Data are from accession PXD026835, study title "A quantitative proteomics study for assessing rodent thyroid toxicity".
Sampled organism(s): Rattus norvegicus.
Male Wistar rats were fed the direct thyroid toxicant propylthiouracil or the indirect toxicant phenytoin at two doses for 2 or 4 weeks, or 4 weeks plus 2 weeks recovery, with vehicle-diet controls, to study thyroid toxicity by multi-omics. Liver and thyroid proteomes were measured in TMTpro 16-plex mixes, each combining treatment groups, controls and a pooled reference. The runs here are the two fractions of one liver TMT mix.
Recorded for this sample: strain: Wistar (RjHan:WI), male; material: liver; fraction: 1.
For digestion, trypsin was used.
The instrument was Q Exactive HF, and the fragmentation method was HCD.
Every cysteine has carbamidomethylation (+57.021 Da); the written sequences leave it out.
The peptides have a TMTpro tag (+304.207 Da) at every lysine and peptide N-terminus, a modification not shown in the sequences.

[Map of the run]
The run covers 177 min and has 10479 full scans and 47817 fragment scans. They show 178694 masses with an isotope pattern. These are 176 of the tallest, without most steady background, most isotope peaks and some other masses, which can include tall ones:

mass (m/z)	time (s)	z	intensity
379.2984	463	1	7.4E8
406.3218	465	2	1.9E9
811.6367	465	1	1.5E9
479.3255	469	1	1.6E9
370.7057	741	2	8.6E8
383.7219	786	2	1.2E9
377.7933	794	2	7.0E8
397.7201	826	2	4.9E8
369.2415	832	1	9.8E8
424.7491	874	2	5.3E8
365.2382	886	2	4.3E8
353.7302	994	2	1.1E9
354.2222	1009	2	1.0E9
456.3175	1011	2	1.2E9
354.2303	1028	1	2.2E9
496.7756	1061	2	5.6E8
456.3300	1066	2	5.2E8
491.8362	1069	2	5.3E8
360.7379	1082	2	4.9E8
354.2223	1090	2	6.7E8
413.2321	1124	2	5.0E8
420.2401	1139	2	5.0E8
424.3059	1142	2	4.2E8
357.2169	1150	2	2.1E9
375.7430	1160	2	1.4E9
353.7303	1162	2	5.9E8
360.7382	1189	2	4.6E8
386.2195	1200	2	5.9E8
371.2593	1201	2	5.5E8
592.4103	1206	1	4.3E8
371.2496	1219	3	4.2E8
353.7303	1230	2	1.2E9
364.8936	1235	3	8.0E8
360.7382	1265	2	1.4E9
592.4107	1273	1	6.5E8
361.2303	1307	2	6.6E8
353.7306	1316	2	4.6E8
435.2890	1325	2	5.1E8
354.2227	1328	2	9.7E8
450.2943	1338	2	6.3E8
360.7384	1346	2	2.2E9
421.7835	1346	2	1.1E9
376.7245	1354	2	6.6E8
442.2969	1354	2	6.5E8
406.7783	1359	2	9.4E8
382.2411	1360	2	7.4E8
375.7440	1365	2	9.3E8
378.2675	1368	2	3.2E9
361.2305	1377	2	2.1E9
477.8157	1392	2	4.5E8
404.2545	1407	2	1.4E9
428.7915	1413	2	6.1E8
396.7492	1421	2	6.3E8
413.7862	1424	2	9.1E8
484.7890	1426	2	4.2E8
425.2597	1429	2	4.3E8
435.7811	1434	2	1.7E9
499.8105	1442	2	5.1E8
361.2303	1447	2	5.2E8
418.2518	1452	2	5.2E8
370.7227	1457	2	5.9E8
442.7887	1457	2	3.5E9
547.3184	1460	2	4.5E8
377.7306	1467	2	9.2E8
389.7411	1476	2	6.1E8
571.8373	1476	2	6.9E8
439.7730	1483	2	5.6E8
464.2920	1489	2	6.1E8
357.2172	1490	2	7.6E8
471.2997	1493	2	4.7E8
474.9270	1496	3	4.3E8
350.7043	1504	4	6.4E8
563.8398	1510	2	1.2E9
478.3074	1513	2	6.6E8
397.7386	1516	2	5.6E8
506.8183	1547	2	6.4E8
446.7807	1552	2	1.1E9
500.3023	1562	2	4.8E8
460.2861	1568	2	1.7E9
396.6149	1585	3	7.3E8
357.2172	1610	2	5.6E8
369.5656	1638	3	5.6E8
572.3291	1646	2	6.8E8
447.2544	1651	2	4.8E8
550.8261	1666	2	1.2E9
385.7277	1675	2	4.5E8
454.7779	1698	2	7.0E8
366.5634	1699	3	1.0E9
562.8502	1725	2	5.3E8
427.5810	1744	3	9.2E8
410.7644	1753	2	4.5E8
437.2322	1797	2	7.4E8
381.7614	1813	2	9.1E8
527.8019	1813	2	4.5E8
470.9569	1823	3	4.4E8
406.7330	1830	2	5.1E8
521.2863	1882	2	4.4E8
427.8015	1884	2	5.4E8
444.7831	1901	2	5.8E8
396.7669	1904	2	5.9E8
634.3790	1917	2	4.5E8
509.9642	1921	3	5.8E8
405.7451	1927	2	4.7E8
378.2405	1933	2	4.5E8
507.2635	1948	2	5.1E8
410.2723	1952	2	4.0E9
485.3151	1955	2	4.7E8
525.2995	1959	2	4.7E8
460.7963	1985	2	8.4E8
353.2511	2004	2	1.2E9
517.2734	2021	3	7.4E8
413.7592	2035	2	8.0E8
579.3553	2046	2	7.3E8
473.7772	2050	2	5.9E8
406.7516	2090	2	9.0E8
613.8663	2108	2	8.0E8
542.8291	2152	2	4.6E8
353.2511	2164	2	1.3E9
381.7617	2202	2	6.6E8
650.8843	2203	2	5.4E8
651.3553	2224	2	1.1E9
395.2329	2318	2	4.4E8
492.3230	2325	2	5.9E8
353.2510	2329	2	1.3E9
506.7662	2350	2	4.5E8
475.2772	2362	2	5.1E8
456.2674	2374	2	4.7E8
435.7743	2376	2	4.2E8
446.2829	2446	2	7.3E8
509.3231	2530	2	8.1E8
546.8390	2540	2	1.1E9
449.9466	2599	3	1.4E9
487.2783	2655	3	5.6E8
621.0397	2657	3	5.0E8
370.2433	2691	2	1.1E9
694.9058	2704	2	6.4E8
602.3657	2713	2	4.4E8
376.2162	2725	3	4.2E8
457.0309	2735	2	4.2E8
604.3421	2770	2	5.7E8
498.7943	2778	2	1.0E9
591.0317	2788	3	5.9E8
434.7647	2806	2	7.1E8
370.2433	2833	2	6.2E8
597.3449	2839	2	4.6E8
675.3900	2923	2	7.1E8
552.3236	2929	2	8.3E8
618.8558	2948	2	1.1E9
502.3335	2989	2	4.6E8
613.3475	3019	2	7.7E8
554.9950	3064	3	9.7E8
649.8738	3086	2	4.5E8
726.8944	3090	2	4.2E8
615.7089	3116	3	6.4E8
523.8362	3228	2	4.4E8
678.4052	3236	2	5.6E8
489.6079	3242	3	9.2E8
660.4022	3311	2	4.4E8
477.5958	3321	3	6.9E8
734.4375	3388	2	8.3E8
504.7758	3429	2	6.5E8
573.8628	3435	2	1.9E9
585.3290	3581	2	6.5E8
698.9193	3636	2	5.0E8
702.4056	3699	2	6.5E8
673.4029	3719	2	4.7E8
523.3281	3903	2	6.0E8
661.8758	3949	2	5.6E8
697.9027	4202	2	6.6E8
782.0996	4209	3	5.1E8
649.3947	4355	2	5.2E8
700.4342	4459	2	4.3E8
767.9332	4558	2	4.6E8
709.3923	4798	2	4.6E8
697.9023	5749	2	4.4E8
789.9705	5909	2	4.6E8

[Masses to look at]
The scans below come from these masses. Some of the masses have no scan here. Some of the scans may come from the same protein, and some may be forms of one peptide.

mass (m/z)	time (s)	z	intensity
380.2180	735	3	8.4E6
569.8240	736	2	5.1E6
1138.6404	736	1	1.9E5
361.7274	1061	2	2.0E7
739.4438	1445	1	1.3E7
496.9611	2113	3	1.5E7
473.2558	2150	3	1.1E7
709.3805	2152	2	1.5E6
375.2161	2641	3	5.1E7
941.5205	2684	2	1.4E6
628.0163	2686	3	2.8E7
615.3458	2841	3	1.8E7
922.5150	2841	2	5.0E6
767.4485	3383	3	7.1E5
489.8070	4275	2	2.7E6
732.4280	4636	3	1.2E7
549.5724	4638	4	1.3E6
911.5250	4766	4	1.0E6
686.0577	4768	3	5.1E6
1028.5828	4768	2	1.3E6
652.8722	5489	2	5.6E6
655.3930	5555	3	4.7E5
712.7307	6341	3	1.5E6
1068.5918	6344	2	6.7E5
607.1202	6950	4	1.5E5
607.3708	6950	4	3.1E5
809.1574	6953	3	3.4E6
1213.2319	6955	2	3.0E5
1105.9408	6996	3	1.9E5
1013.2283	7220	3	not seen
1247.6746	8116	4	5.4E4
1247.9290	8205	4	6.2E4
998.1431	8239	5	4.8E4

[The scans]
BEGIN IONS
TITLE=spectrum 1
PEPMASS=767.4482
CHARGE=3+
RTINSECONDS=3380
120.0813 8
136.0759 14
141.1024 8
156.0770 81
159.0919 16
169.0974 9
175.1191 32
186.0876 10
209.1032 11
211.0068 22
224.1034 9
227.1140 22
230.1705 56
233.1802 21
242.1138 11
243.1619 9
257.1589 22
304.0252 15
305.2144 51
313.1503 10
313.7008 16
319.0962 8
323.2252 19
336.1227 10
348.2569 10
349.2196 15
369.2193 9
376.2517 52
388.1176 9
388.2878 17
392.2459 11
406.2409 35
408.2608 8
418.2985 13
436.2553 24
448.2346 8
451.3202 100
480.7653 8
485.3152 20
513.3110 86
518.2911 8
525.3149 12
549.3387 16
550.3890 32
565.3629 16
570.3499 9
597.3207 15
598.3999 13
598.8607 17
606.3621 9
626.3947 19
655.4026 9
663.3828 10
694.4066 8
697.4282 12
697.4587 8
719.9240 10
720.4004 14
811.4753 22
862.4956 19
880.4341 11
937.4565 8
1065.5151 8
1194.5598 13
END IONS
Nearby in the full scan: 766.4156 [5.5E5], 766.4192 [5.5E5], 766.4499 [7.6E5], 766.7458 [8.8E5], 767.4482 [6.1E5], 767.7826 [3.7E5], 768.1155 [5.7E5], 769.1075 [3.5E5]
Fragment assignments: y1 at 451.3202, y2 at 565.3629, y3 at 694.4066, y5 at 862.4956, b5++ at 570.3499, b6++ at 598.8607, b7++ at 655.4026, b8++ at 719.9240, intact tag at 305.2144
Putative peptide: KSSVEGLEPAENK (almost certain, 98%)
From: Signal recognition particle 14 kDa protein (Srp14, A0A8I5Y6U5)
Probable second peptide in the scan: AHIANPSGASTECFVK/3 at m/z 766.41, with b2 at 513.3110, y2 at 550.3890, b3 at 626.3947, b4 at 697.4282, y3 at 697.4587, b5 at 811.4753

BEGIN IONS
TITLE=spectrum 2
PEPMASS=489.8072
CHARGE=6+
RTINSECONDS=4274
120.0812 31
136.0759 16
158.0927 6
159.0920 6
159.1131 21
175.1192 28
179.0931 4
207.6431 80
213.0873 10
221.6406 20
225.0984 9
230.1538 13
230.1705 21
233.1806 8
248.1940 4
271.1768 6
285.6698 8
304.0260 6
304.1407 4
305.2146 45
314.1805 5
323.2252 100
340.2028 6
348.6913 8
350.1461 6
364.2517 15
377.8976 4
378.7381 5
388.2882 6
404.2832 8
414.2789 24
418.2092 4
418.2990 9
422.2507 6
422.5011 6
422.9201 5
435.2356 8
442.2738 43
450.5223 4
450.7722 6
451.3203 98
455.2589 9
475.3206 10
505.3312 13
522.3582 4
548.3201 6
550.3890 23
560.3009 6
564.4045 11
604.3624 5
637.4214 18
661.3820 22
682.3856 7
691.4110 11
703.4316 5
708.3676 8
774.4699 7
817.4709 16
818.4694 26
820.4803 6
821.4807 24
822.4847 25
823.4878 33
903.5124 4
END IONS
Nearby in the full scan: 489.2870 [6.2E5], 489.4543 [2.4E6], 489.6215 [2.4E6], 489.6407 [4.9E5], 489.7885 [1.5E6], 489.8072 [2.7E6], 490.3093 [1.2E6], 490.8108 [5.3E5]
Fragment assignments: no ion series assigned
Putative peptide: unknown

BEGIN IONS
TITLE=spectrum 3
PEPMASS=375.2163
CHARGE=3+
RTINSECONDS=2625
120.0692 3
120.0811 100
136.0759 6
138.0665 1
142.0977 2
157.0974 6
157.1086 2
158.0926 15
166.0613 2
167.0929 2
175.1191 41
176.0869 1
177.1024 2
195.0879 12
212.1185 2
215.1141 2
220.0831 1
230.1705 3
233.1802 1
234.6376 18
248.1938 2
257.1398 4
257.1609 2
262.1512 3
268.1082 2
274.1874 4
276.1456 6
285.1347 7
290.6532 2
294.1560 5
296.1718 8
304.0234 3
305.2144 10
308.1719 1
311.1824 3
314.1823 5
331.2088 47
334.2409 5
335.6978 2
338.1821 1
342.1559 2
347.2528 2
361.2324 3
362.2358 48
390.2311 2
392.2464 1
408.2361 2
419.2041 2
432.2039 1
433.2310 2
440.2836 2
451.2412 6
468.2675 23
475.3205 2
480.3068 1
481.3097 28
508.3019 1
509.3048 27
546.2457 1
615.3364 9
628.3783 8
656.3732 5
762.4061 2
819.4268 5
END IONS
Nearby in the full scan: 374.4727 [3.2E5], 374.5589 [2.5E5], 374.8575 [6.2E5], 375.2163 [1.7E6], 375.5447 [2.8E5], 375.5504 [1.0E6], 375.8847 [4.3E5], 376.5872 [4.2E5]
Fragment assignments: y1 at 175.1191, y2 at 274.1874, y3 at 331.2088, y4 at 468.2675, y4++ at 234.6376, y5 at 615.3364, y5++ at 308.1719, y6 at 762.4061, b1 at 362.2358, b2 at 509.3048, b3 at 656.3732, y1-H2O at 157.1086, y1-NH3 at 158.0926, y2-NH3 at 257.1609, y3-NH3 at 314.1823, y4-NH3 at 451.2412, a1 at 334.2409, a2 at 481.3097, a3 at 628.3783, internal GV at 157.0974, internal HG-CO at 167.0929, internal HG at 195.0879, internal FH-CO at 257.1398, internal FH at 285.1347, internal HGV at 294.1560, internal FHG at 342.1559, internal FFH at 432.2039, imm F at 120.0811, intact tag at 305.2144
Putative peptide: GFFHGVR (almost certain, 99%)
From: Tricarboxylate transport protein, mitochondrial (Slc25a1, P32089)

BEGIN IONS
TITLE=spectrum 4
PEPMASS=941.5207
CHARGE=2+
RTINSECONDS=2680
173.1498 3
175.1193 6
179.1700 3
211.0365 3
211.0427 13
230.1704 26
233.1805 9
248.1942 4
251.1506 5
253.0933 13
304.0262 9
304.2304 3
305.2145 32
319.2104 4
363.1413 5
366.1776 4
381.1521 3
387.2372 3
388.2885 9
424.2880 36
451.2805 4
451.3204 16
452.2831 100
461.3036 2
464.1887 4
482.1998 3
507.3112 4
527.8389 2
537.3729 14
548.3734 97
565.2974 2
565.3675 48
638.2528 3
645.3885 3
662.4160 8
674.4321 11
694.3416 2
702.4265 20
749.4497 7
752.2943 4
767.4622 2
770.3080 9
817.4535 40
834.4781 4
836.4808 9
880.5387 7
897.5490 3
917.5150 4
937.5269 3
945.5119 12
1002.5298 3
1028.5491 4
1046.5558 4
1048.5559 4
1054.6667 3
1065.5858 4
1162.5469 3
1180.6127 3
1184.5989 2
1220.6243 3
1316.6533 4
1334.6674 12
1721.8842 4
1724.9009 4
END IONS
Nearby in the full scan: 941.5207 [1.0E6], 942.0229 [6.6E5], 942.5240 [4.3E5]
Fragment assignments: y1 at 451.3204, y2 at 548.3734, y3 at 662.4160, y4 at 749.4497, y5 at 836.4808, y6 at 937.5269, y7 at 1065.5858, y8 at 1180.6127, b1 at 452.2831, b2 at 565.3675, b3 at 702.4265, b4 at 817.4535, b5 at 945.5119, b6 at 1046.5558, b8 at 1220.6243, b9 at 1334.6674, y3-NH3 at 645.3885, y7-NH3 at 1048.5559, b6-H2O at 1028.5491, b9-H2O at 1316.6533, a1 at 424.2880, a2 at 537.3729, a3 at 674.4321, a5 at 917.5150, internal IH at 251.1506, internal HD at 253.0933, internal IHD at 366.1776, internal HDQ at 381.1521, internal HDQT at 482.1998, intact tag at 305.2145
Putative peptide: FIHDQTSSNPK (almost certain, 99%)
From: Tricarboxylate transport protein, mitochondrial (Slc25a1, P32089)

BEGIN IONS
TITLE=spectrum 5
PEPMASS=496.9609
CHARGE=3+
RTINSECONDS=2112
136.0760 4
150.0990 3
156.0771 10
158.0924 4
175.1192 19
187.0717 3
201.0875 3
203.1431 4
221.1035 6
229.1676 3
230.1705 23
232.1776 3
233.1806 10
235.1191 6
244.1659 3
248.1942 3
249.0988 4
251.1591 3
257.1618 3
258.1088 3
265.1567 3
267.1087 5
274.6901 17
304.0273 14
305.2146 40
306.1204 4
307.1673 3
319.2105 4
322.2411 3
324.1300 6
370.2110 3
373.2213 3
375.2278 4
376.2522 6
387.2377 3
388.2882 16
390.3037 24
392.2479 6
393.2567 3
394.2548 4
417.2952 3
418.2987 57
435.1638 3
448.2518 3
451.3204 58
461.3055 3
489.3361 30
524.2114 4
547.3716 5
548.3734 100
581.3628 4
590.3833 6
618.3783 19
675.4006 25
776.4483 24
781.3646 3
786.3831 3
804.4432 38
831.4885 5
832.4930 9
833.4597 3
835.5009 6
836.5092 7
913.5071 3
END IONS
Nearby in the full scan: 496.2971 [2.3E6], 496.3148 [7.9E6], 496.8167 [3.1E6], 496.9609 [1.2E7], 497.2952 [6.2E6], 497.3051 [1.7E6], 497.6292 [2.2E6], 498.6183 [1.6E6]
Fragment assignments: y1 at 451.3204, y2 at 548.3734, y2++ at 274.6901, b1 at 418.2987, b2 at 489.3361, b3 at 618.3783, b4 at 675.4006, b5 at 804.4432, a1 at 390.3037, a3 at 590.3833, a5 at 776.4483, internal EG at 187.0717, internal AE at 201.0875, internal HP at 235.1191, internal EH-H2O at 249.0988, internal AEG at 258.1088, internal EH at 267.1087, internal GEH-H2O at 306.1204, internal GEH at 324.1300, intact tag at 305.2146
Putative peptide: IAEGEHPK (almost certain, 99%)
From: dolichyl-diphosphooligosaccharide--protein glycotransferase (Stt3b, A0ABK0L9F4)

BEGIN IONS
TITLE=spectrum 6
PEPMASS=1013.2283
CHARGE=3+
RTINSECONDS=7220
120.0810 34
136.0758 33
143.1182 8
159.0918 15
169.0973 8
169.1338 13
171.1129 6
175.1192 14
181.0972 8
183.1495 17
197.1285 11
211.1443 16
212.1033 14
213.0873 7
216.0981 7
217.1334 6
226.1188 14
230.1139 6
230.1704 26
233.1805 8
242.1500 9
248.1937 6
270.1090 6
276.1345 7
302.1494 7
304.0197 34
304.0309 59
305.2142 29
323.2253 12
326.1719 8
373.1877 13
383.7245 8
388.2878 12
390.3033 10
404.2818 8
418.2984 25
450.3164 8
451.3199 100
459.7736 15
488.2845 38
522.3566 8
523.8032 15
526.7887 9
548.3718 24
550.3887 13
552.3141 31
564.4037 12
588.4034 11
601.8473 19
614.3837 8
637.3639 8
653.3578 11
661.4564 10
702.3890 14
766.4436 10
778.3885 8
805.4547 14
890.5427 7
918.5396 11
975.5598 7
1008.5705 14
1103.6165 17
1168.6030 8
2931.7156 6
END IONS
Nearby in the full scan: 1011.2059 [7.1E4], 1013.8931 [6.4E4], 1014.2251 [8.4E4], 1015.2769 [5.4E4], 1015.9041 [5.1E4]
Fragment assignments: y1 at 451.3199, y2 at 550.3887, y6 at 1008.5705, y7 at 1168.6030, b3 at 588.4034, b5 at 805.4547, b6 at 918.5396, b7 at 975.5598, b9 at 1103.6165, a6 at 890.5427, intact tag at 305.2142
Putative peptide: GLLCGLGAGVAEAVVVVCPMETVK (highly likely, 90%)
From: Tricarboxylate transport protein, mitochondrial (Slc25a1, P32089)

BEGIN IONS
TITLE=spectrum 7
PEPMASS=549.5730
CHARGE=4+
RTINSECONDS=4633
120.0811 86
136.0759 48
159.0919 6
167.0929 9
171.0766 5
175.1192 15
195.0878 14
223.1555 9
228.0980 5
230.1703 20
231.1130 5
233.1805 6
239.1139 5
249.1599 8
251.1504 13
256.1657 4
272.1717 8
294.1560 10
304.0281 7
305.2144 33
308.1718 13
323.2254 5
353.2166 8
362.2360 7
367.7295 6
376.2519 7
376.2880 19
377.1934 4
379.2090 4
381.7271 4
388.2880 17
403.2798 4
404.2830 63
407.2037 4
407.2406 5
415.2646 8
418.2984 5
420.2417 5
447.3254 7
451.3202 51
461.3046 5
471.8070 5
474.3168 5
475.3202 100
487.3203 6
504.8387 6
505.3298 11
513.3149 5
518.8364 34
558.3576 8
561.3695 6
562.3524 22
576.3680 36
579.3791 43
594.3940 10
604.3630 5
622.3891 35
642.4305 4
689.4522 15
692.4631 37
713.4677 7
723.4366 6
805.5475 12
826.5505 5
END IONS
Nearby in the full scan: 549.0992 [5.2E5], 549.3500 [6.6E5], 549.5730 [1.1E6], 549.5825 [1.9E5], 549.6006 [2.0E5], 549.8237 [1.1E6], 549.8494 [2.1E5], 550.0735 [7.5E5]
Fragment assignments: y1 at 451.3202, y2 at 579.3791, y3 at 692.4631, y4 at 805.5475, y4++ at 403.2798, y5++ at 471.8070, b1 at 404.2830, b2 at 475.3202, b3 at 622.3891, b4 at 723.4366, y2-H2O at 561.3695, y2-NH3 at 562.3524, a1 at 376.2880, a2 at 447.3254, a3 at 594.3940, internal GH-CO at 167.0929, internal GH at 195.0878, internal HL-CO at 223.1555, internal HL at 251.1504, internal VGH at 294.1560, internal GHL at 308.1718, internal VGHL at 407.2406, imm F at 120.0811, intact tag at 305.2144
Putative peptide: VAFTGSTEVGHLIQK (almost certain, 99%)
From: Aldehyde dehydrogenase X, mitochondrial (Aldh1b1, Q66HF8)
Probable second peptide in the scan: GLEKPPHLAALVLAR/4 at m/z 549.10, with y1 at 175.1192, b3 at 604.3630, y6 at 642.4305, y7 at 713.4677, y8 at 826.5505

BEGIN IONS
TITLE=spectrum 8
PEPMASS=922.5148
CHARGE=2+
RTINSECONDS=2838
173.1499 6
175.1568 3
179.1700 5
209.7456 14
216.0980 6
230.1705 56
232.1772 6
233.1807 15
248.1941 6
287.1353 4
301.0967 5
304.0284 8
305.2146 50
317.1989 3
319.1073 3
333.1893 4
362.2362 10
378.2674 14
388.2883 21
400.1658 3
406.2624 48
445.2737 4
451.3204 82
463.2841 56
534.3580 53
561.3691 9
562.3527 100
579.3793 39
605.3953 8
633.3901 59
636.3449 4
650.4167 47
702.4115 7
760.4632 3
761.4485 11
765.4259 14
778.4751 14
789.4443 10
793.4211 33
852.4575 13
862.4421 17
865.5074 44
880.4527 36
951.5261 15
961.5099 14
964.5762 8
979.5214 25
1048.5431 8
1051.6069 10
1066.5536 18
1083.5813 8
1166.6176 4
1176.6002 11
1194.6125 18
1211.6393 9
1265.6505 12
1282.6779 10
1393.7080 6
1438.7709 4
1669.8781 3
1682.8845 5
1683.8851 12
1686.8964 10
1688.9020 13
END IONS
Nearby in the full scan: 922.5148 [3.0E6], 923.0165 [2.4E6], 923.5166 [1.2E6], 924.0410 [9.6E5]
Fragment assignments: y1 at 451.3204, y2 at 579.3793, y3 at 650.4167, y4 at 778.4751, y5 at 865.5074, y6 at 964.5762, y7 at 1051.6069, y8 at 1211.6393, y9 at 1282.6779, y11 at 1438.7709, b1 at 406.2624, b2 at 463.2841, b3 at 562.3527, b4 at 633.3901, b5 at 793.4211, b6 at 880.4527, b7 at 979.5214, b8 at 1066.5536, b9 at 1194.6125, b10 at 1265.6505, b11 at 1393.7080, y2-H2O at 561.3691, y4-H2O at 760.4632, y4-NH3 at 761.4485, b2-H2O at 445.2737, b6-H2O at 862.4421, b7-H2O at 961.5099, b8-H2O at 1048.5431, b9-H2O at 1176.6002, a1 at 378.2674, a3 at 534.3580, a4 at 605.3953, a5 at 765.4259, a6 at 852.4575, a7 at 951.5261, a9 at 1166.6176, internal SQ at 216.0980, internal SQA at 287.1353, internal ACS-H2O at 301.0967, internal ACS at 319.1073, intact tag at 305.2146
Putative peptide: TGVACSVSQAQK (almost certain, 99%)
From: Large ribosomal subunit protein uL6 (Rpl9, P17077)

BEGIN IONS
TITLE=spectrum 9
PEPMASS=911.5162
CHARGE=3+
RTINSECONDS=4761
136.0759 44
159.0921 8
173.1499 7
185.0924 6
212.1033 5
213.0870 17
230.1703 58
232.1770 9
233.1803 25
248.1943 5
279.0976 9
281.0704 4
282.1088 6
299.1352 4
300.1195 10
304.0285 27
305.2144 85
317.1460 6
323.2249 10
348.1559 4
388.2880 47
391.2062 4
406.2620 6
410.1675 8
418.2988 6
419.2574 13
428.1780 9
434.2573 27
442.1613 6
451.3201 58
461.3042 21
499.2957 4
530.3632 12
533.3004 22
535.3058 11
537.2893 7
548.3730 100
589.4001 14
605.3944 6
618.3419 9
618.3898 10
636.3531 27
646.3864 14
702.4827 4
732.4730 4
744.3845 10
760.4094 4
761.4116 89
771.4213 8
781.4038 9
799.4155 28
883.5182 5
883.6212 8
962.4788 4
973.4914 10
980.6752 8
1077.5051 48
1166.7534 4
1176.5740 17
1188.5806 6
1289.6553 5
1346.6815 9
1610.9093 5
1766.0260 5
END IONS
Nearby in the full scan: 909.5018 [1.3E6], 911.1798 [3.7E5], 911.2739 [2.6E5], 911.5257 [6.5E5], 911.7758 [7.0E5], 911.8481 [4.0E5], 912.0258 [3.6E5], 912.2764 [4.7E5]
Fragment assignments: y1 at 451.3201, y2 at 548.3730, y3 at 980.6752, y4 at 1166.7534, b1 at 419.2574, b2 at 533.3004, b3 at 646.3864, b4 at 761.4116, b6 at 973.4914, b8 at 1188.5806, y2-H2O at 530.3632, b4-NH3 at 744.3845, a3 at 618.3898, internal PDS-H2O at 282.1088, internal PDS at 300.1195, internal PDSQ at 428.1780, internal LWK at 732.4730, imm Y at 136.0759, imm W at 159.0921, intact tag at 305.2144
Putative peptide: NNLDPDSQYTLWKPK at M+1 (almost certain, 99%)
From: Dehydrogenase/reductase 7 (Dhrs7, D4A0T8)

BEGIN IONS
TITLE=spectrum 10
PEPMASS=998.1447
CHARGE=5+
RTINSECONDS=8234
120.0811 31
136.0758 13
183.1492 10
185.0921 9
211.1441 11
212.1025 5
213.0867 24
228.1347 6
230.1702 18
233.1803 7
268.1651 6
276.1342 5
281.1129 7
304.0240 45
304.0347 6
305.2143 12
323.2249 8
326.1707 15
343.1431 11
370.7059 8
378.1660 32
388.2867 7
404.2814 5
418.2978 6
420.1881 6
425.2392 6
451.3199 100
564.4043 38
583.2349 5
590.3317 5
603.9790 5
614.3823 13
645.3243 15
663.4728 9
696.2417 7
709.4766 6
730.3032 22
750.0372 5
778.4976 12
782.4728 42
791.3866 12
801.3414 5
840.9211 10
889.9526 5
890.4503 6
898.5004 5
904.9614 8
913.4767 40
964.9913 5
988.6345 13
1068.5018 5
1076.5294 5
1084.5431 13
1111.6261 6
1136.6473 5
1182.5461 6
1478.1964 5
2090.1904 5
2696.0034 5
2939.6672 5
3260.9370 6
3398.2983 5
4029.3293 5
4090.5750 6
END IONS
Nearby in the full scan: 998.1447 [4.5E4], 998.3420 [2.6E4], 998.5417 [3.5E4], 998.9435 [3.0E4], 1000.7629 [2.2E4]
Fragment assignments: y1 at 451.3199, y2 at 564.4043, y3 at 663.4728, y4 at 778.4976, y6 at 988.6345, b6 at 1068.5018, b7 at 1182.5461, b10++ at 913.4767, b13++ at 1084.5431, b10-NH3++ at 904.9614, internal GAV at 228.1347, internal FGA at 276.1342, internal PLD at 326.1707, internal PMN at 343.1431, internal FGNT at 420.1881, internal PLDV at 425.2392, imm F at 120.0811, imm Y at 136.0758, intact tag at 305.2143
Putative peptide: NWYQGDNPNKPMNPLITGVFGAVAGAASVFGNTPLDVIK at M+1 (about even, 60%) / anything else (about even, 40%)
From: Tricarboxylate transport protein, mitochondrial (Slc25a1, P32089), if the peptide is right

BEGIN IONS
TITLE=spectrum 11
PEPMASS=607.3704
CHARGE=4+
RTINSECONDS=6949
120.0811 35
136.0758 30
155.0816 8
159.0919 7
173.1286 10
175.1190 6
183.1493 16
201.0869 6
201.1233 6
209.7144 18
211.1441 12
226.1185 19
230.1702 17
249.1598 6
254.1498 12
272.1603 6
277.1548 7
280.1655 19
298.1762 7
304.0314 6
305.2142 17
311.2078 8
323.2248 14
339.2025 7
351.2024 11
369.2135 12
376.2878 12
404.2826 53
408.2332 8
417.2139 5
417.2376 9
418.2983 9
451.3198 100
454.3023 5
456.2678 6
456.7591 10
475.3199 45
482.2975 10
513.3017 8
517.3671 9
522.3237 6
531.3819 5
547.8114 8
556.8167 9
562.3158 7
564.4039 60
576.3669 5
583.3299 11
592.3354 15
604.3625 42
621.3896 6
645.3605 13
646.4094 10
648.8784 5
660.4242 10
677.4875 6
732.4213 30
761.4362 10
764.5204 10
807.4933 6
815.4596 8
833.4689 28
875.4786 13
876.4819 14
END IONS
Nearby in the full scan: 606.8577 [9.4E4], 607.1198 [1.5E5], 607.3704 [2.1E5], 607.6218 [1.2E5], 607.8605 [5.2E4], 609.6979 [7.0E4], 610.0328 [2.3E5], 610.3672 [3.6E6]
Fragment assignments: y1 at 451.3198, y2 at 564.4039, y3 at 677.4875, y4 at 764.5204, b1 at 404.2826, b2 at 475.3199, b3 at 604.3625, b4 at 732.4213, b5 at 833.4689, b5-H2O at 815.4596, a1 at 376.2878, a3 at 576.3669, internal LS-CO at 173.1286, internal PL-CO at 183.1493, internal AE at 201.0869, internal LS at 201.1233, internal PL at 211.1441, internal LY-CO at 249.1598, internal LSA-H2O at 254.1498, internal LSA at 272.1603, internal LY at 277.1548, internal PLS-H2O at 280.1655, internal PLS at 298.1762, internal PLSA at 369.2135, internal PLSAL at 482.2975, internal PLSALY at 645.3605, imm Y at 136.0758, intact tag at 305.2142
Putative peptide: VAEQTPLSALYLASLIK at M+1 (almost certain, 99%)
From: Aldehyde dehydrogenase X, mitochondrial (Aldh1b1, Q66HF8)

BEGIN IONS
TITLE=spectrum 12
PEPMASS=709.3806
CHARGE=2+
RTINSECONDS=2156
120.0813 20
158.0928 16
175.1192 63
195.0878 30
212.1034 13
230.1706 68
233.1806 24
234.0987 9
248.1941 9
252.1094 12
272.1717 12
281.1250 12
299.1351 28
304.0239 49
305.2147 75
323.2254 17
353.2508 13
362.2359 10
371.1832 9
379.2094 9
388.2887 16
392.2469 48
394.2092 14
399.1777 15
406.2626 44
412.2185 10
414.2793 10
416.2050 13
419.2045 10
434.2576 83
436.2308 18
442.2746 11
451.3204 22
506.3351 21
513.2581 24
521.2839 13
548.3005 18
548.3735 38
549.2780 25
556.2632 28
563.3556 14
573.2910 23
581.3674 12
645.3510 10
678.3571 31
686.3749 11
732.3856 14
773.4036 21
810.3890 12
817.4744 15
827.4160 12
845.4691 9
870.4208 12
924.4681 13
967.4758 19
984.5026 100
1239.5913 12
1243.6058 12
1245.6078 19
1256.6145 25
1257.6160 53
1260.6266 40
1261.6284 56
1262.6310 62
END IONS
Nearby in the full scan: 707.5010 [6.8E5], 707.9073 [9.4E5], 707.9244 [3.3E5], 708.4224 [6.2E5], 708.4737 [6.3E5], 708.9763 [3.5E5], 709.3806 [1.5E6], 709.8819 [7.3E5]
Fragment assignments: y1 at 175.1192, y3 at 379.2094, y4 at 436.2308, y5 at 573.2910, y6 at 686.3749, y7 at 773.4036, y9 at 984.5026, b1 at 434.2576, b3 at 645.3510, b4 at 732.3856, b5 at 845.4691, y1-NH3 at 158.0928, y4-NH3 at 419.2045, y5-NH3 at 556.2632, y8-NH3 at 870.4208, y9-NH3 at 967.4758, a1 at 406.2626, a5 at 817.4744, internal HGG at 252.1094, internal PNS-H2O at 281.1250, internal PNS at 299.1351, internal HGGF at 399.1777, internal PNSL at 412.2185, internal PNSLH at 549.2780, imm F at 120.0813, intact tag at 305.2147
Putative peptide: EPNSLHGGFR (almost certain, 99%)
From: Galactose mutarotase (Galm, Q66HG4)

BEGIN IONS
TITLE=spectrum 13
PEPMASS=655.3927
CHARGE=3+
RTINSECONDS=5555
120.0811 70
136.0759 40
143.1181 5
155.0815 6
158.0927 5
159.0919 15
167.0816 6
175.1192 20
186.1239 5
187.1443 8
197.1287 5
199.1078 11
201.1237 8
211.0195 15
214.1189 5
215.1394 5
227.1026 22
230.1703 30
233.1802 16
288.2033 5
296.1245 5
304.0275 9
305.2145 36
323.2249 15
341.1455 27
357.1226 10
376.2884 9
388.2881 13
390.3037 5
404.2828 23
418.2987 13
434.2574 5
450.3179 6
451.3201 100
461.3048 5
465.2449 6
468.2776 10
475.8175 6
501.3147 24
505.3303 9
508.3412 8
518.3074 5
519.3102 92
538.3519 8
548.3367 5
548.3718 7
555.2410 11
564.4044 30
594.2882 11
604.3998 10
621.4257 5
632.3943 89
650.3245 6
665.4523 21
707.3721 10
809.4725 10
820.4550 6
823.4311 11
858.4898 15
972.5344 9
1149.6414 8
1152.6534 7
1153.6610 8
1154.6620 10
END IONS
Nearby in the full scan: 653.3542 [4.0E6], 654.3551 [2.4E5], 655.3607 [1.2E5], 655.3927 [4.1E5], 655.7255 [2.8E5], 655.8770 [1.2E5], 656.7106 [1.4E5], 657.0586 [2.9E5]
Fragment assignments: y1 at 451.3201, y2 at 564.4044, y3 at 665.4523, b1 at 404.2828, b2 at 519.3102, b3 at 632.3943, b5 at 858.4898, b6 at 972.5344, a1 at 376.2884, a3 at 604.3998, internal PEN at 341.1455, internal PENVD at 555.2410, intact tag at 305.2145
Putative peptide: VDIPENVDITLK (almost certain, 99%)
From: Large ribosomal subunit protein uL6 (Rpl9, P17077)

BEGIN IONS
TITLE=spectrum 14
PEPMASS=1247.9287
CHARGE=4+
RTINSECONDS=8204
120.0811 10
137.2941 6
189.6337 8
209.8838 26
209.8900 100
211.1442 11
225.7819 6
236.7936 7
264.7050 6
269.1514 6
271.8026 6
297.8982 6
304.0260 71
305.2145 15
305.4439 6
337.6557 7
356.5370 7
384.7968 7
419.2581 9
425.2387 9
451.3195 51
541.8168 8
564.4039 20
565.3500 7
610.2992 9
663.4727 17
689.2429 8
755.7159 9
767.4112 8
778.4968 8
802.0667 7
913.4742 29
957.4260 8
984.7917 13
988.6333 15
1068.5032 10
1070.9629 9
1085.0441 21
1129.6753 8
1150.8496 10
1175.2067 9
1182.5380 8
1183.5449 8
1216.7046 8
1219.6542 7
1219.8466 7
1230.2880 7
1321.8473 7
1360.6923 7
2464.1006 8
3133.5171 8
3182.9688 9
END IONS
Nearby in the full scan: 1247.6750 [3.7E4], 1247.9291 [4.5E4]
Fragment assignments: y1 at 451.3195, y2 at 564.4039, y3 at 663.4727, y4 at 778.4968, y6 at 988.6333, b1 at 419.2581, b6 at 1068.5032, b7 at 1182.5380, b10++ at 913.4742, internal PLDV at 425.2387, imm F at 120.0811, intact tag at 305.2145, b7 iso1 at 1183.5449
Putative peptide: NWYQGDNPNKPMNPLITGVFGAVAGAASVFGNTPLDVIK at M+3 (about even, 50%) / NWYQGDNPNKPMN[+0.9840]PLITGVFGAVAGAASVFGNTPLDVIK at M+2 (less likely, 10%) / anything else (about even, 40%)
From: Tricarboxylate transport protein, mitochondrial (Slc25a1, P32089), if the peptide is right

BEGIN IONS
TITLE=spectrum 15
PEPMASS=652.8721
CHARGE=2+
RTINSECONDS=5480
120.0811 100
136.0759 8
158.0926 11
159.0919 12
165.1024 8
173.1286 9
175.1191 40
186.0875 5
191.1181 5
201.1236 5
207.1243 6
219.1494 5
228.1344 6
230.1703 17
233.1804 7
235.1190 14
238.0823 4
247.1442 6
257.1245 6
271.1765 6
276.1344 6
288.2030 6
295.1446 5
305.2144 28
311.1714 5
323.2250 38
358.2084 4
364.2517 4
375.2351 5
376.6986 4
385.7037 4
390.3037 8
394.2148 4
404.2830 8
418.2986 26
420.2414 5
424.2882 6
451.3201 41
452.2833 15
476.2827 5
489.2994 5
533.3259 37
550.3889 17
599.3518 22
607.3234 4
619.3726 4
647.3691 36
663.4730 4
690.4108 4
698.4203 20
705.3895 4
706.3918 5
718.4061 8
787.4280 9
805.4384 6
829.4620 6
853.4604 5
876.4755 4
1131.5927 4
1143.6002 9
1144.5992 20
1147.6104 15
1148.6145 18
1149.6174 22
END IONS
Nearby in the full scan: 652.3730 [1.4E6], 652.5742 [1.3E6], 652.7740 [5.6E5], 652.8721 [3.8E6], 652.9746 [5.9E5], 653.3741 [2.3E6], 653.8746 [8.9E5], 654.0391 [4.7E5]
Fragment assignments: y1 at 175.1191, y2 at 288.2030, y3 at 375.2351, y4 at 476.2827, y5 at 607.3234, y6 at 706.3918, y7 at 853.4604, b1 at 452.2833, b2 at 599.3518, b3 at 698.4203, b4 at 829.4620, y1-NH3 at 158.0926, y2-NH3 at 271.1765, y3-NH3 at 358.2084, a1 at 424.2882, imm F at 120.0811, intact tag at 305.2144
Putative peptide: FFVMTSLR (almost certain, 99%)
From: Tricarboxylate transport protein, mitochondrial (Slc25a1, P32089)

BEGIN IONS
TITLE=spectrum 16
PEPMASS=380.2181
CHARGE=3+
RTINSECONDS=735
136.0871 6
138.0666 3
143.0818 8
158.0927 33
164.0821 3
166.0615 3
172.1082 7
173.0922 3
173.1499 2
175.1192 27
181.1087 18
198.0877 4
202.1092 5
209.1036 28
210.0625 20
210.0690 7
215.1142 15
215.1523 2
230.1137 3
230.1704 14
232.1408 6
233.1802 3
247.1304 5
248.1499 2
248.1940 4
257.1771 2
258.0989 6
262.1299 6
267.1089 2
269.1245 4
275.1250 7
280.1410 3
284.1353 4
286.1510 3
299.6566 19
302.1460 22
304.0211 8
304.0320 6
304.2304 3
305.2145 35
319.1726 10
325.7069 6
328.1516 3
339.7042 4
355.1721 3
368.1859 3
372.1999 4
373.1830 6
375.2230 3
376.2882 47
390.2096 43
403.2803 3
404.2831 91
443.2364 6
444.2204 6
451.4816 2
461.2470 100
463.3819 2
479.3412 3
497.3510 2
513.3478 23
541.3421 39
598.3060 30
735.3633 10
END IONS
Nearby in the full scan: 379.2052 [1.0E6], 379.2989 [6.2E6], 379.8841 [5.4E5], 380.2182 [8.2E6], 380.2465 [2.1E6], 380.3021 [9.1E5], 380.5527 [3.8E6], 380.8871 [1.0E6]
Fragment assignments: y1 at 175.1192, y2 at 232.1408, y3 at 319.1726, y4 at 390.2096, y5 at 461.2470, y6 at 598.3060, y6++ at 299.6566, y7 at 735.3633, y7++ at 368.1859, b1 at 404.2831, b2 at 541.3421, b3++ at 339.7042, b4++ at 375.2230, y1-NH3 at 158.0927, y2-NH3 at 215.1142, y3-NH3 at 302.1460, y4-H2O at 372.1999, y4-NH3 at 373.1830, y5-H2O at 443.2364, y5-NH3 at 444.2204, a1 at 376.2882, a2 at 513.3478, internal AA at 143.0818, internal HA-CO at 181.1087, internal HA at 209.1036, internal AAS at 230.1137, internal HH-CO at 247.1304, internal HH at 275.1250, internal HAA at 280.1410, intact tag at 305.2145
Putative peptide: VHHAASGR (almost certain, 99%)
From: Galactose mutarotase (Galm, Q66HG4)

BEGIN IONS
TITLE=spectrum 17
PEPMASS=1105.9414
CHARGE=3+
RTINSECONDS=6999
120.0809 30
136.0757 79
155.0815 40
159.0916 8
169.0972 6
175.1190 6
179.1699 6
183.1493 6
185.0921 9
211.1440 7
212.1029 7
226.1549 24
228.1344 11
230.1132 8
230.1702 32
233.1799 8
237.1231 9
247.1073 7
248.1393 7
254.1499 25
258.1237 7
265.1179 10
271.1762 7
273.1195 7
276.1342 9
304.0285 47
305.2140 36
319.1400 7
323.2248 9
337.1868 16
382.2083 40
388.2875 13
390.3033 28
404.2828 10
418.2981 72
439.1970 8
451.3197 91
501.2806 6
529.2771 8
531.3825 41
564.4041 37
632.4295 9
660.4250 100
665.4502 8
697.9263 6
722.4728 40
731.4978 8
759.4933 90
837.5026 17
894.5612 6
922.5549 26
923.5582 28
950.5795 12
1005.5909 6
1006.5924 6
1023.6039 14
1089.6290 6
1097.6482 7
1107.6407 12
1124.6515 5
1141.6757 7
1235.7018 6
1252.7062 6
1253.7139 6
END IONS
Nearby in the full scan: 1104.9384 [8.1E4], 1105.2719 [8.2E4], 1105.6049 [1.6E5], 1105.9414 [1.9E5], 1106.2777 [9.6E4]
Fragment assignments: y1 at 451.3197, y2 at 564.4041, y3 at 665.4502, y4 at 722.4728, y5 at 837.5026, y6 at 950.5795, y7 at 1097.6482, b1 at 418.2981, b2 at 531.3825, b3 at 660.4250, b4 at 759.4933, b5 at 922.5549, b6 at 1023.6039, b7 at 1124.6515, b8 at 1252.7062, b6-H2O at 1005.5909, a1 at 390.3033, a3 at 632.4295, a4 at 731.4978, a5 at 894.5612, internal PG at 155.0815, internal TQ-H2O at 212.1029, internal VQ at 228.1344, internal TQ at 230.1132, internal YT-CO at 237.1231, internal YT-H2O at 247.1073, internal QF-CO at 248.1393, internal PGV at 254.1499, internal YT at 265.1179, internal TGN at 273.1195, internal QF at 276.1342, internal GNF at 319.1400, internal QPGV at 382.2083, internal QFY at 439.1970, internal PGVQF at 529.2771, imm F at 120.0809, imm Y at 136.0757, intact tag at 305.2140, b5 iso1 at 923.5582, b6-H2O iso1 at 1006.5924, b8 iso1 at 1253.7139
Putative peptide: ILEVYTTQPGVQFYTGNFLDGTLK at M+3 (highly likely, 95%)
From: Galactose mutarotase (Galm, Q66HG4)

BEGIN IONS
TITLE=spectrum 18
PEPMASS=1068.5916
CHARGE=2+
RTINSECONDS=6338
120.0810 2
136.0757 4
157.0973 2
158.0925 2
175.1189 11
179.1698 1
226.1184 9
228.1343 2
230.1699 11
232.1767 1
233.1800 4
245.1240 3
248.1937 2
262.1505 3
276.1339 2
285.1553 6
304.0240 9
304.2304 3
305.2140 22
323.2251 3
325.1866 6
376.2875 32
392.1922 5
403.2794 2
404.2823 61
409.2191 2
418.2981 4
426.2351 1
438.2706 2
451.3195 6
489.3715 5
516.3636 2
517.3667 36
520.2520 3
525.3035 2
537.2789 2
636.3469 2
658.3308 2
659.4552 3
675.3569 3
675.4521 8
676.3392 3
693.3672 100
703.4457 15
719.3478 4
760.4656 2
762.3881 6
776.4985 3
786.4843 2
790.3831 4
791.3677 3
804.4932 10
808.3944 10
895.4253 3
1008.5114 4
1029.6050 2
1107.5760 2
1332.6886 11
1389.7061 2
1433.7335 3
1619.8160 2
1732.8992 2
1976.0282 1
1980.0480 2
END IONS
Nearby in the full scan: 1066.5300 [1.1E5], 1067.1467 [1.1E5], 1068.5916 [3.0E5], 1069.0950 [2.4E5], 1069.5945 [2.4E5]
Fragment assignments: y1 at 175.1189, y2 at 262.1505, y3 at 409.2191, y4 at 537.2789, y5 at 636.3469, y6 at 693.3672, y7 at 808.3944, y8 at 895.4253, y9 at 1008.5114, y10 at 1107.5760, y12 at 1332.6886, y13 at 1433.7335, y14 at 1619.8160, y15 at 1732.8992, b1 at 404.2823, b2 at 517.3667, b3 at 703.4457, b4 at 804.4932, b6 at 1029.6050, y1-NH3 at 158.0925, y2-NH3 at 245.1240, y3-NH3 at 392.1922, y4-NH3 at 520.2520, y6-H2O at 675.3569, y6-NH3 at 676.3392, y7-H2O at 790.3831, y7-NH3 at 791.3677, y12-NH3++ at 658.3308, b4-H2O at 786.4843, a1 at 376.2875, a2 at 489.3715, a3 at 675.4521, a4 at 776.4985, internal GV at 157.0973, internal PQ at 226.1184, internal QV at 228.1343, internal QF at 276.1339, internal GVQ at 285.1553, internal PQV at 325.1866, internal TPQV at 426.2351, internal PQVL at 438.2706, internal PQVLS at 525.3035, imm F at 120.0810, intact tag at 305.2140
Putative peptide: VLWTPQVLSN[+0.9840]GVQFSR (almost certain, 99%)
From: Galactose mutarotase (Galm, Q66HG4)

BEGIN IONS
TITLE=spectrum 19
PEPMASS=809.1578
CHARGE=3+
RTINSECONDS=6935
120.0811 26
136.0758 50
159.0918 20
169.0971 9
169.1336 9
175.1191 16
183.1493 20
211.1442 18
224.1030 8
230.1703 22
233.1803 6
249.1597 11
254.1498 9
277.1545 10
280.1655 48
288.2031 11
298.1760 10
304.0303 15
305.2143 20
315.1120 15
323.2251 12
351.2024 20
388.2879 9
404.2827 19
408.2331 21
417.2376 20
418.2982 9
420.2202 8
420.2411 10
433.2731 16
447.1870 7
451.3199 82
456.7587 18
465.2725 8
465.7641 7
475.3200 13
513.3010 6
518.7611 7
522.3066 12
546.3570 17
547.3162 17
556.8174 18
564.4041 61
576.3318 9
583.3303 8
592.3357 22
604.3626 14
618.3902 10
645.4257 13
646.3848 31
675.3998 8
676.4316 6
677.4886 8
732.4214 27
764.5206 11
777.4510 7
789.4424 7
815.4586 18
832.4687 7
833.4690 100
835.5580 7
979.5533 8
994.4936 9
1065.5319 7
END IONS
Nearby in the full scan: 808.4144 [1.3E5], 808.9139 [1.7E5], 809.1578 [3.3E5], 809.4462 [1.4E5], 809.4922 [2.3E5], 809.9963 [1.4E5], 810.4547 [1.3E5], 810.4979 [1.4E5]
Fragment assignments: y1 at 451.3199, y2 at 564.4041, y3 at 677.4886, y4 at 764.5206, y5 at 835.5580, b1 at 404.2827, b2 at 475.3200, b3 at 604.3626, b4 at 732.4214, b5 at 833.4690, b5-H2O at 815.4586, internal PLS-H2O at 280.1655, internal PLS at 298.1760, imm Y at 136.0758, intact tag at 305.2143
Putative peptide: VAEQTPLSALYLASLIK (almost certain, 99%)
From: Aldehyde dehydrogenase X, mitochondrial (Aldh1b1, Q66HF8)

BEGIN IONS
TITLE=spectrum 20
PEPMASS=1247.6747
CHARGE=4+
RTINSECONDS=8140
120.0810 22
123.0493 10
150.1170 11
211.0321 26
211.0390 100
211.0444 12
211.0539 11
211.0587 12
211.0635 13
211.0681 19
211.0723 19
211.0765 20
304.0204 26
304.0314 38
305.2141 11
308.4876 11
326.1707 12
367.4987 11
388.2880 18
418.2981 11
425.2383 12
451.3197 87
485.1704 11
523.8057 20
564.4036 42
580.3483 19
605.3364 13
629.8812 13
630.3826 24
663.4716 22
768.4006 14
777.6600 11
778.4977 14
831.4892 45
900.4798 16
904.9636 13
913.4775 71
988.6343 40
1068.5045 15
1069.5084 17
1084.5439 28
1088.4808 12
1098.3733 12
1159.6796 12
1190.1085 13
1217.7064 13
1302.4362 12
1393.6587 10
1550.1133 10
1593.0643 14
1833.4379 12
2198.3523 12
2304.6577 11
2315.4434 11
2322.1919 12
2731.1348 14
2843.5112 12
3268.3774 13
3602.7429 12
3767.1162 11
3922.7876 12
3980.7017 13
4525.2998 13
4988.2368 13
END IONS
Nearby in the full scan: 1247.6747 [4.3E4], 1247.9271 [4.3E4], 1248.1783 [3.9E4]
Fragment assignments: y1 at 451.3197, y2 at 564.4036, y3 at 663.4716, y4 at 778.4977, y6 at 988.6343, b2 at 605.3364, b3 at 768.4006, b6 at 1068.5045, b10++ at 913.4775, b13++ at 1084.5439, b10-NH3++ at 904.9636, internal PLD at 326.1707, internal PLDV at 425.2383, imm F at 120.0810, intact tag at 305.2141, b6 iso1 at 1069.5084
Putative peptide: NWYQGDNPNKPMNPLITGVFGAVAGAASVFGN[+0.9840]TPLDVIK at M+1 (about even, 40%) / NWYQGDNPNKPMNPLITGVFGAVAGAASVFGNTPLDVIK at M+2 (less likely, 25%) / NWYQGDNPNKPMN[+0.9840]PLITGVFGAVAGAASVFGNTPLDVIK at M+1 (less likely, 20%)
From: Tricarboxylate transport protein, mitochondrial (Slc25a1, P32089)

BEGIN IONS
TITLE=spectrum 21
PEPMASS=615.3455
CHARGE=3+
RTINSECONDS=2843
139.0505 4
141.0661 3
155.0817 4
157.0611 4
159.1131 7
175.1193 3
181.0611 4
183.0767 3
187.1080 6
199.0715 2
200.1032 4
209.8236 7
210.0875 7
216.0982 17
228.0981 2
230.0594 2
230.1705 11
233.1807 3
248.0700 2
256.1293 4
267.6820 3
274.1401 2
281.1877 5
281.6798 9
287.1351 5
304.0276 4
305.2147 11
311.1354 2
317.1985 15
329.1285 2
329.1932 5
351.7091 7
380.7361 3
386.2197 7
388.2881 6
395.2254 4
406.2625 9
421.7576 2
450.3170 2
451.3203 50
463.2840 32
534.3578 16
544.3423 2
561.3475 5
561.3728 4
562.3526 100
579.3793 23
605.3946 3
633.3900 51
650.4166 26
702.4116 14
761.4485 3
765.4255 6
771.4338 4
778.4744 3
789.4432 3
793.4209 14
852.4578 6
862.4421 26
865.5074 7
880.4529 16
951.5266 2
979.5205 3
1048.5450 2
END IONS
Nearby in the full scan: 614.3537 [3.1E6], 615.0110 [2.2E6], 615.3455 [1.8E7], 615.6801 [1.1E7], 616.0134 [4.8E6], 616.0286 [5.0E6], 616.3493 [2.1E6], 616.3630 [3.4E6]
The same neutral mass as scan 8, at another charge and at about the same time. Recurring here: scan 8's b5, b6, b7, y1, y2, y3, y4 and y5.
Fragment assignments: y1 at 451.3203, y2 at 579.3793, y3 at 650.4166, y4 at 778.4744, y5 at 865.5074, b1 at 406.2625, b2 at 463.2840, b3 at 562.3526, b4 at 633.3900, b5 at 793.4209, b6 at 880.4529, b7 at 979.5205, y2-H2O at 561.3728, y2-NH3++ at 281.6798, y3-NH3++ at 317.1985, y4-NH3 at 761.4485, b3-H2O at 544.3423, b6-H2O at 862.4421, b8-H2O at 1048.5450, a3 at 534.3578, a4 at 605.3946, a5 at 765.4255, a6 at 852.4578, a7 at 951.5266, internal SV-CO at 159.1131, internal SV at 187.1080, internal QA at 200.1032, internal SQ at 216.0982, internal CS-H2O at 230.0594, internal CS at 248.0700, internal SVS-H2O at 256.1293, internal SVS at 274.1401, internal SQA at 287.1351, intact tag at 305.2147
Putative peptide: TGVACSVSQAQK (almost certain, 99%)
From: Large ribosomal subunit protein uL6 (Rpl9, P17077)

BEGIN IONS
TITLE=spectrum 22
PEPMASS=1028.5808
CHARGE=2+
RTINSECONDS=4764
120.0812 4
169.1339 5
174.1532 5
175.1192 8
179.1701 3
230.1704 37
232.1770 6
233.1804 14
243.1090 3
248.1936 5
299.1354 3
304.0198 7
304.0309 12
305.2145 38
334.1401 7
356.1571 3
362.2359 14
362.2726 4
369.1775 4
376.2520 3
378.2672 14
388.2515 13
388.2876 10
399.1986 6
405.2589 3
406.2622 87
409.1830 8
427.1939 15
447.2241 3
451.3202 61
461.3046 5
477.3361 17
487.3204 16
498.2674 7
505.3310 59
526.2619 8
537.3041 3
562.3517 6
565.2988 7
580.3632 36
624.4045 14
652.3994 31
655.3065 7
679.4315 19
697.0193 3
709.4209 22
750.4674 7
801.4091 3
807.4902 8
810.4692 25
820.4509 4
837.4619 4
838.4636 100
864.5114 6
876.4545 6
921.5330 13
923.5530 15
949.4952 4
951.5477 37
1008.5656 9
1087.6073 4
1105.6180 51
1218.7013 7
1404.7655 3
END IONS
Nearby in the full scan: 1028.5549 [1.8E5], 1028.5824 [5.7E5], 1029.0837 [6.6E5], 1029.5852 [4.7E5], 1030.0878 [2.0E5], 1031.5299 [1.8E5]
Fragment assignments: y1 at 451.3202, y2 at 580.3632, y3 at 679.4315, y4 at 750.4674, y5 at 807.4902, y6 at 864.5114, y7 at 921.5330, y8 at 1008.5656, y9 at 1105.6180, y10 at 1218.7013, y12 at 1404.7655, b1 at 406.2622, b2 at 505.3310, b3 at 652.3994, b4 at 709.4209, b5 at 838.4636, b6 at 951.5477, y2-H2O at 562.3517, y9-H2O at 1087.6073, b2-H2O at 487.3204, b5-H2O at 820.4509, a1 at 378.2672, a2 at 477.3361, a3 at 624.4045, a5 at 810.4692, a6 at 923.5530, internal GGGA at 243.1090, internal PSGG at 299.1354, internal FGE at 334.1401, internal PSGGG at 356.1571, internal PSGGGA at 427.1939, internal FGEL at 447.2241, imm F at 120.0812, intact tag at 305.2145
Putative peptide: TVFGELPSGGGAVEK (almost certain, 99%)
From: Galactose mutarotase (Galm, Q66HG4)

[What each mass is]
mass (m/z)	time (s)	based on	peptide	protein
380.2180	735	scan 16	VHHAASGR	Galm
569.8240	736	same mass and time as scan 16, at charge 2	VHHAASGR	Galm
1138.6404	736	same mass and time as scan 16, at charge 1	VHHAASGR	Galm
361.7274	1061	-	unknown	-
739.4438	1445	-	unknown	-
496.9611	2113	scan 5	IAEGEHPK	Stt3b
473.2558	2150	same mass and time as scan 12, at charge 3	EPNSLHGGFR	Galm
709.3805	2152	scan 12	EPNSLHGGFR	Galm
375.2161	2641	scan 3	GFFHGVR	Slc25a1
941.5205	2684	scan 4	FIHDQTSSNPK	Slc25a1
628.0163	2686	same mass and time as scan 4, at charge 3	FIHDQTSSNPK	Slc25a1
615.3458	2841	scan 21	TGVACSVSQAQK	Rpl9
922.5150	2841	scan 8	TGVACSVSQAQK	Rpl9
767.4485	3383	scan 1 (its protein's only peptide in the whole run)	KSSVEGLEPAENK	Srp14 (rests on one peptide)
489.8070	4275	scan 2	unknown	-
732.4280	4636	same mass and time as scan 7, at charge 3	VAFTGSTEVGHLIQK	Aldh1b1
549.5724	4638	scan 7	VAFTGSTEVGHLIQK	Aldh1b1
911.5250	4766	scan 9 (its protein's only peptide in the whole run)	NNLDPDSQYTLWKPK at M+1	Dhrs7 (rests on one peptide)
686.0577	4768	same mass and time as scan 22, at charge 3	TVFGELPSGGGAVEK	Galm
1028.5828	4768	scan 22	TVFGELPSGGGAVEK	Galm
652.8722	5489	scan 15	FFVMTSLR	Slc25a1
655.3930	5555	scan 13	VDIPENVDITLK	Rpl9
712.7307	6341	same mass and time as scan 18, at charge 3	VLWTPQVLSN[+0.9840]GVQFSR	Galm
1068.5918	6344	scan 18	VLWTPQVLSN[+0.9840]GVQFSR	Galm
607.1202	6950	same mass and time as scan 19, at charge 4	VAEQTPLSALYLASLIK	Aldh1b1
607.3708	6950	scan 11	VAEQTPLSALYLASLIK at M+1	Aldh1b1
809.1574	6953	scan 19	VAEQTPLSALYLASLIK	Aldh1b1
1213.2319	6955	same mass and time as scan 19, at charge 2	VAEQTPLSALYLASLIK	Aldh1b1
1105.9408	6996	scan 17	ILEVYTTQPGVQFYTGNFLDGTLK at M+3	Galm
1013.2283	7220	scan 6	GLLCGLGAGVAEAVVVVCPMETVK	Slc25a1
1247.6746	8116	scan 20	NWYQGDNPNKPMNPLITGVFGAVAGAASVFGN[+0.9840]TPLDVIK at M+1 (uncertain)	Slc25a1
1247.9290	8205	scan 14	NWYQGDNPNKPMNPLITGVFGAVAGAASVFGNTPLDVIK at M+3 (only a guess)	Slc25a1, if the peptide is right
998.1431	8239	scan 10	NWYQGDNPNKPMNPLITGVFGAVAGAASVFGNTPLDVIK at M+1 (uncertain)	Slc25a1, if the peptide is right

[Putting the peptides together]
- Scans 3, 4, 6, 15 and 20: 5 peptides of Tricarboxylate transport protein, mitochondrial (Slc25a1, P32089). These scans cover residues 124-147, 150-160, 163-169 and 199-245 of its 311 residues. Scans 10 and 14 may belong here too.
- Scans 7, 11 and 19: 2 peptides of Aldehyde dehydrogenase X, mitochondrial (Aldh1b1, Q66HF8). These scans cover residues 212-228 and 260-274 of its 519 residues.
- Scans 8, 13 and 21: 2 peptides of Large ribosomal subunit protein uL6 (Rpl9, P17077). These scans cover residues 10-21 and 130-141 of its 192 residues.
- Scans 12, 16, 17, 18 and 22: 5 peptides of Galactose mutarotase (Galm, Q66HG4). These scans cover residues 7-21, 102-111, 116-131 and 260-291 of its 342 residues.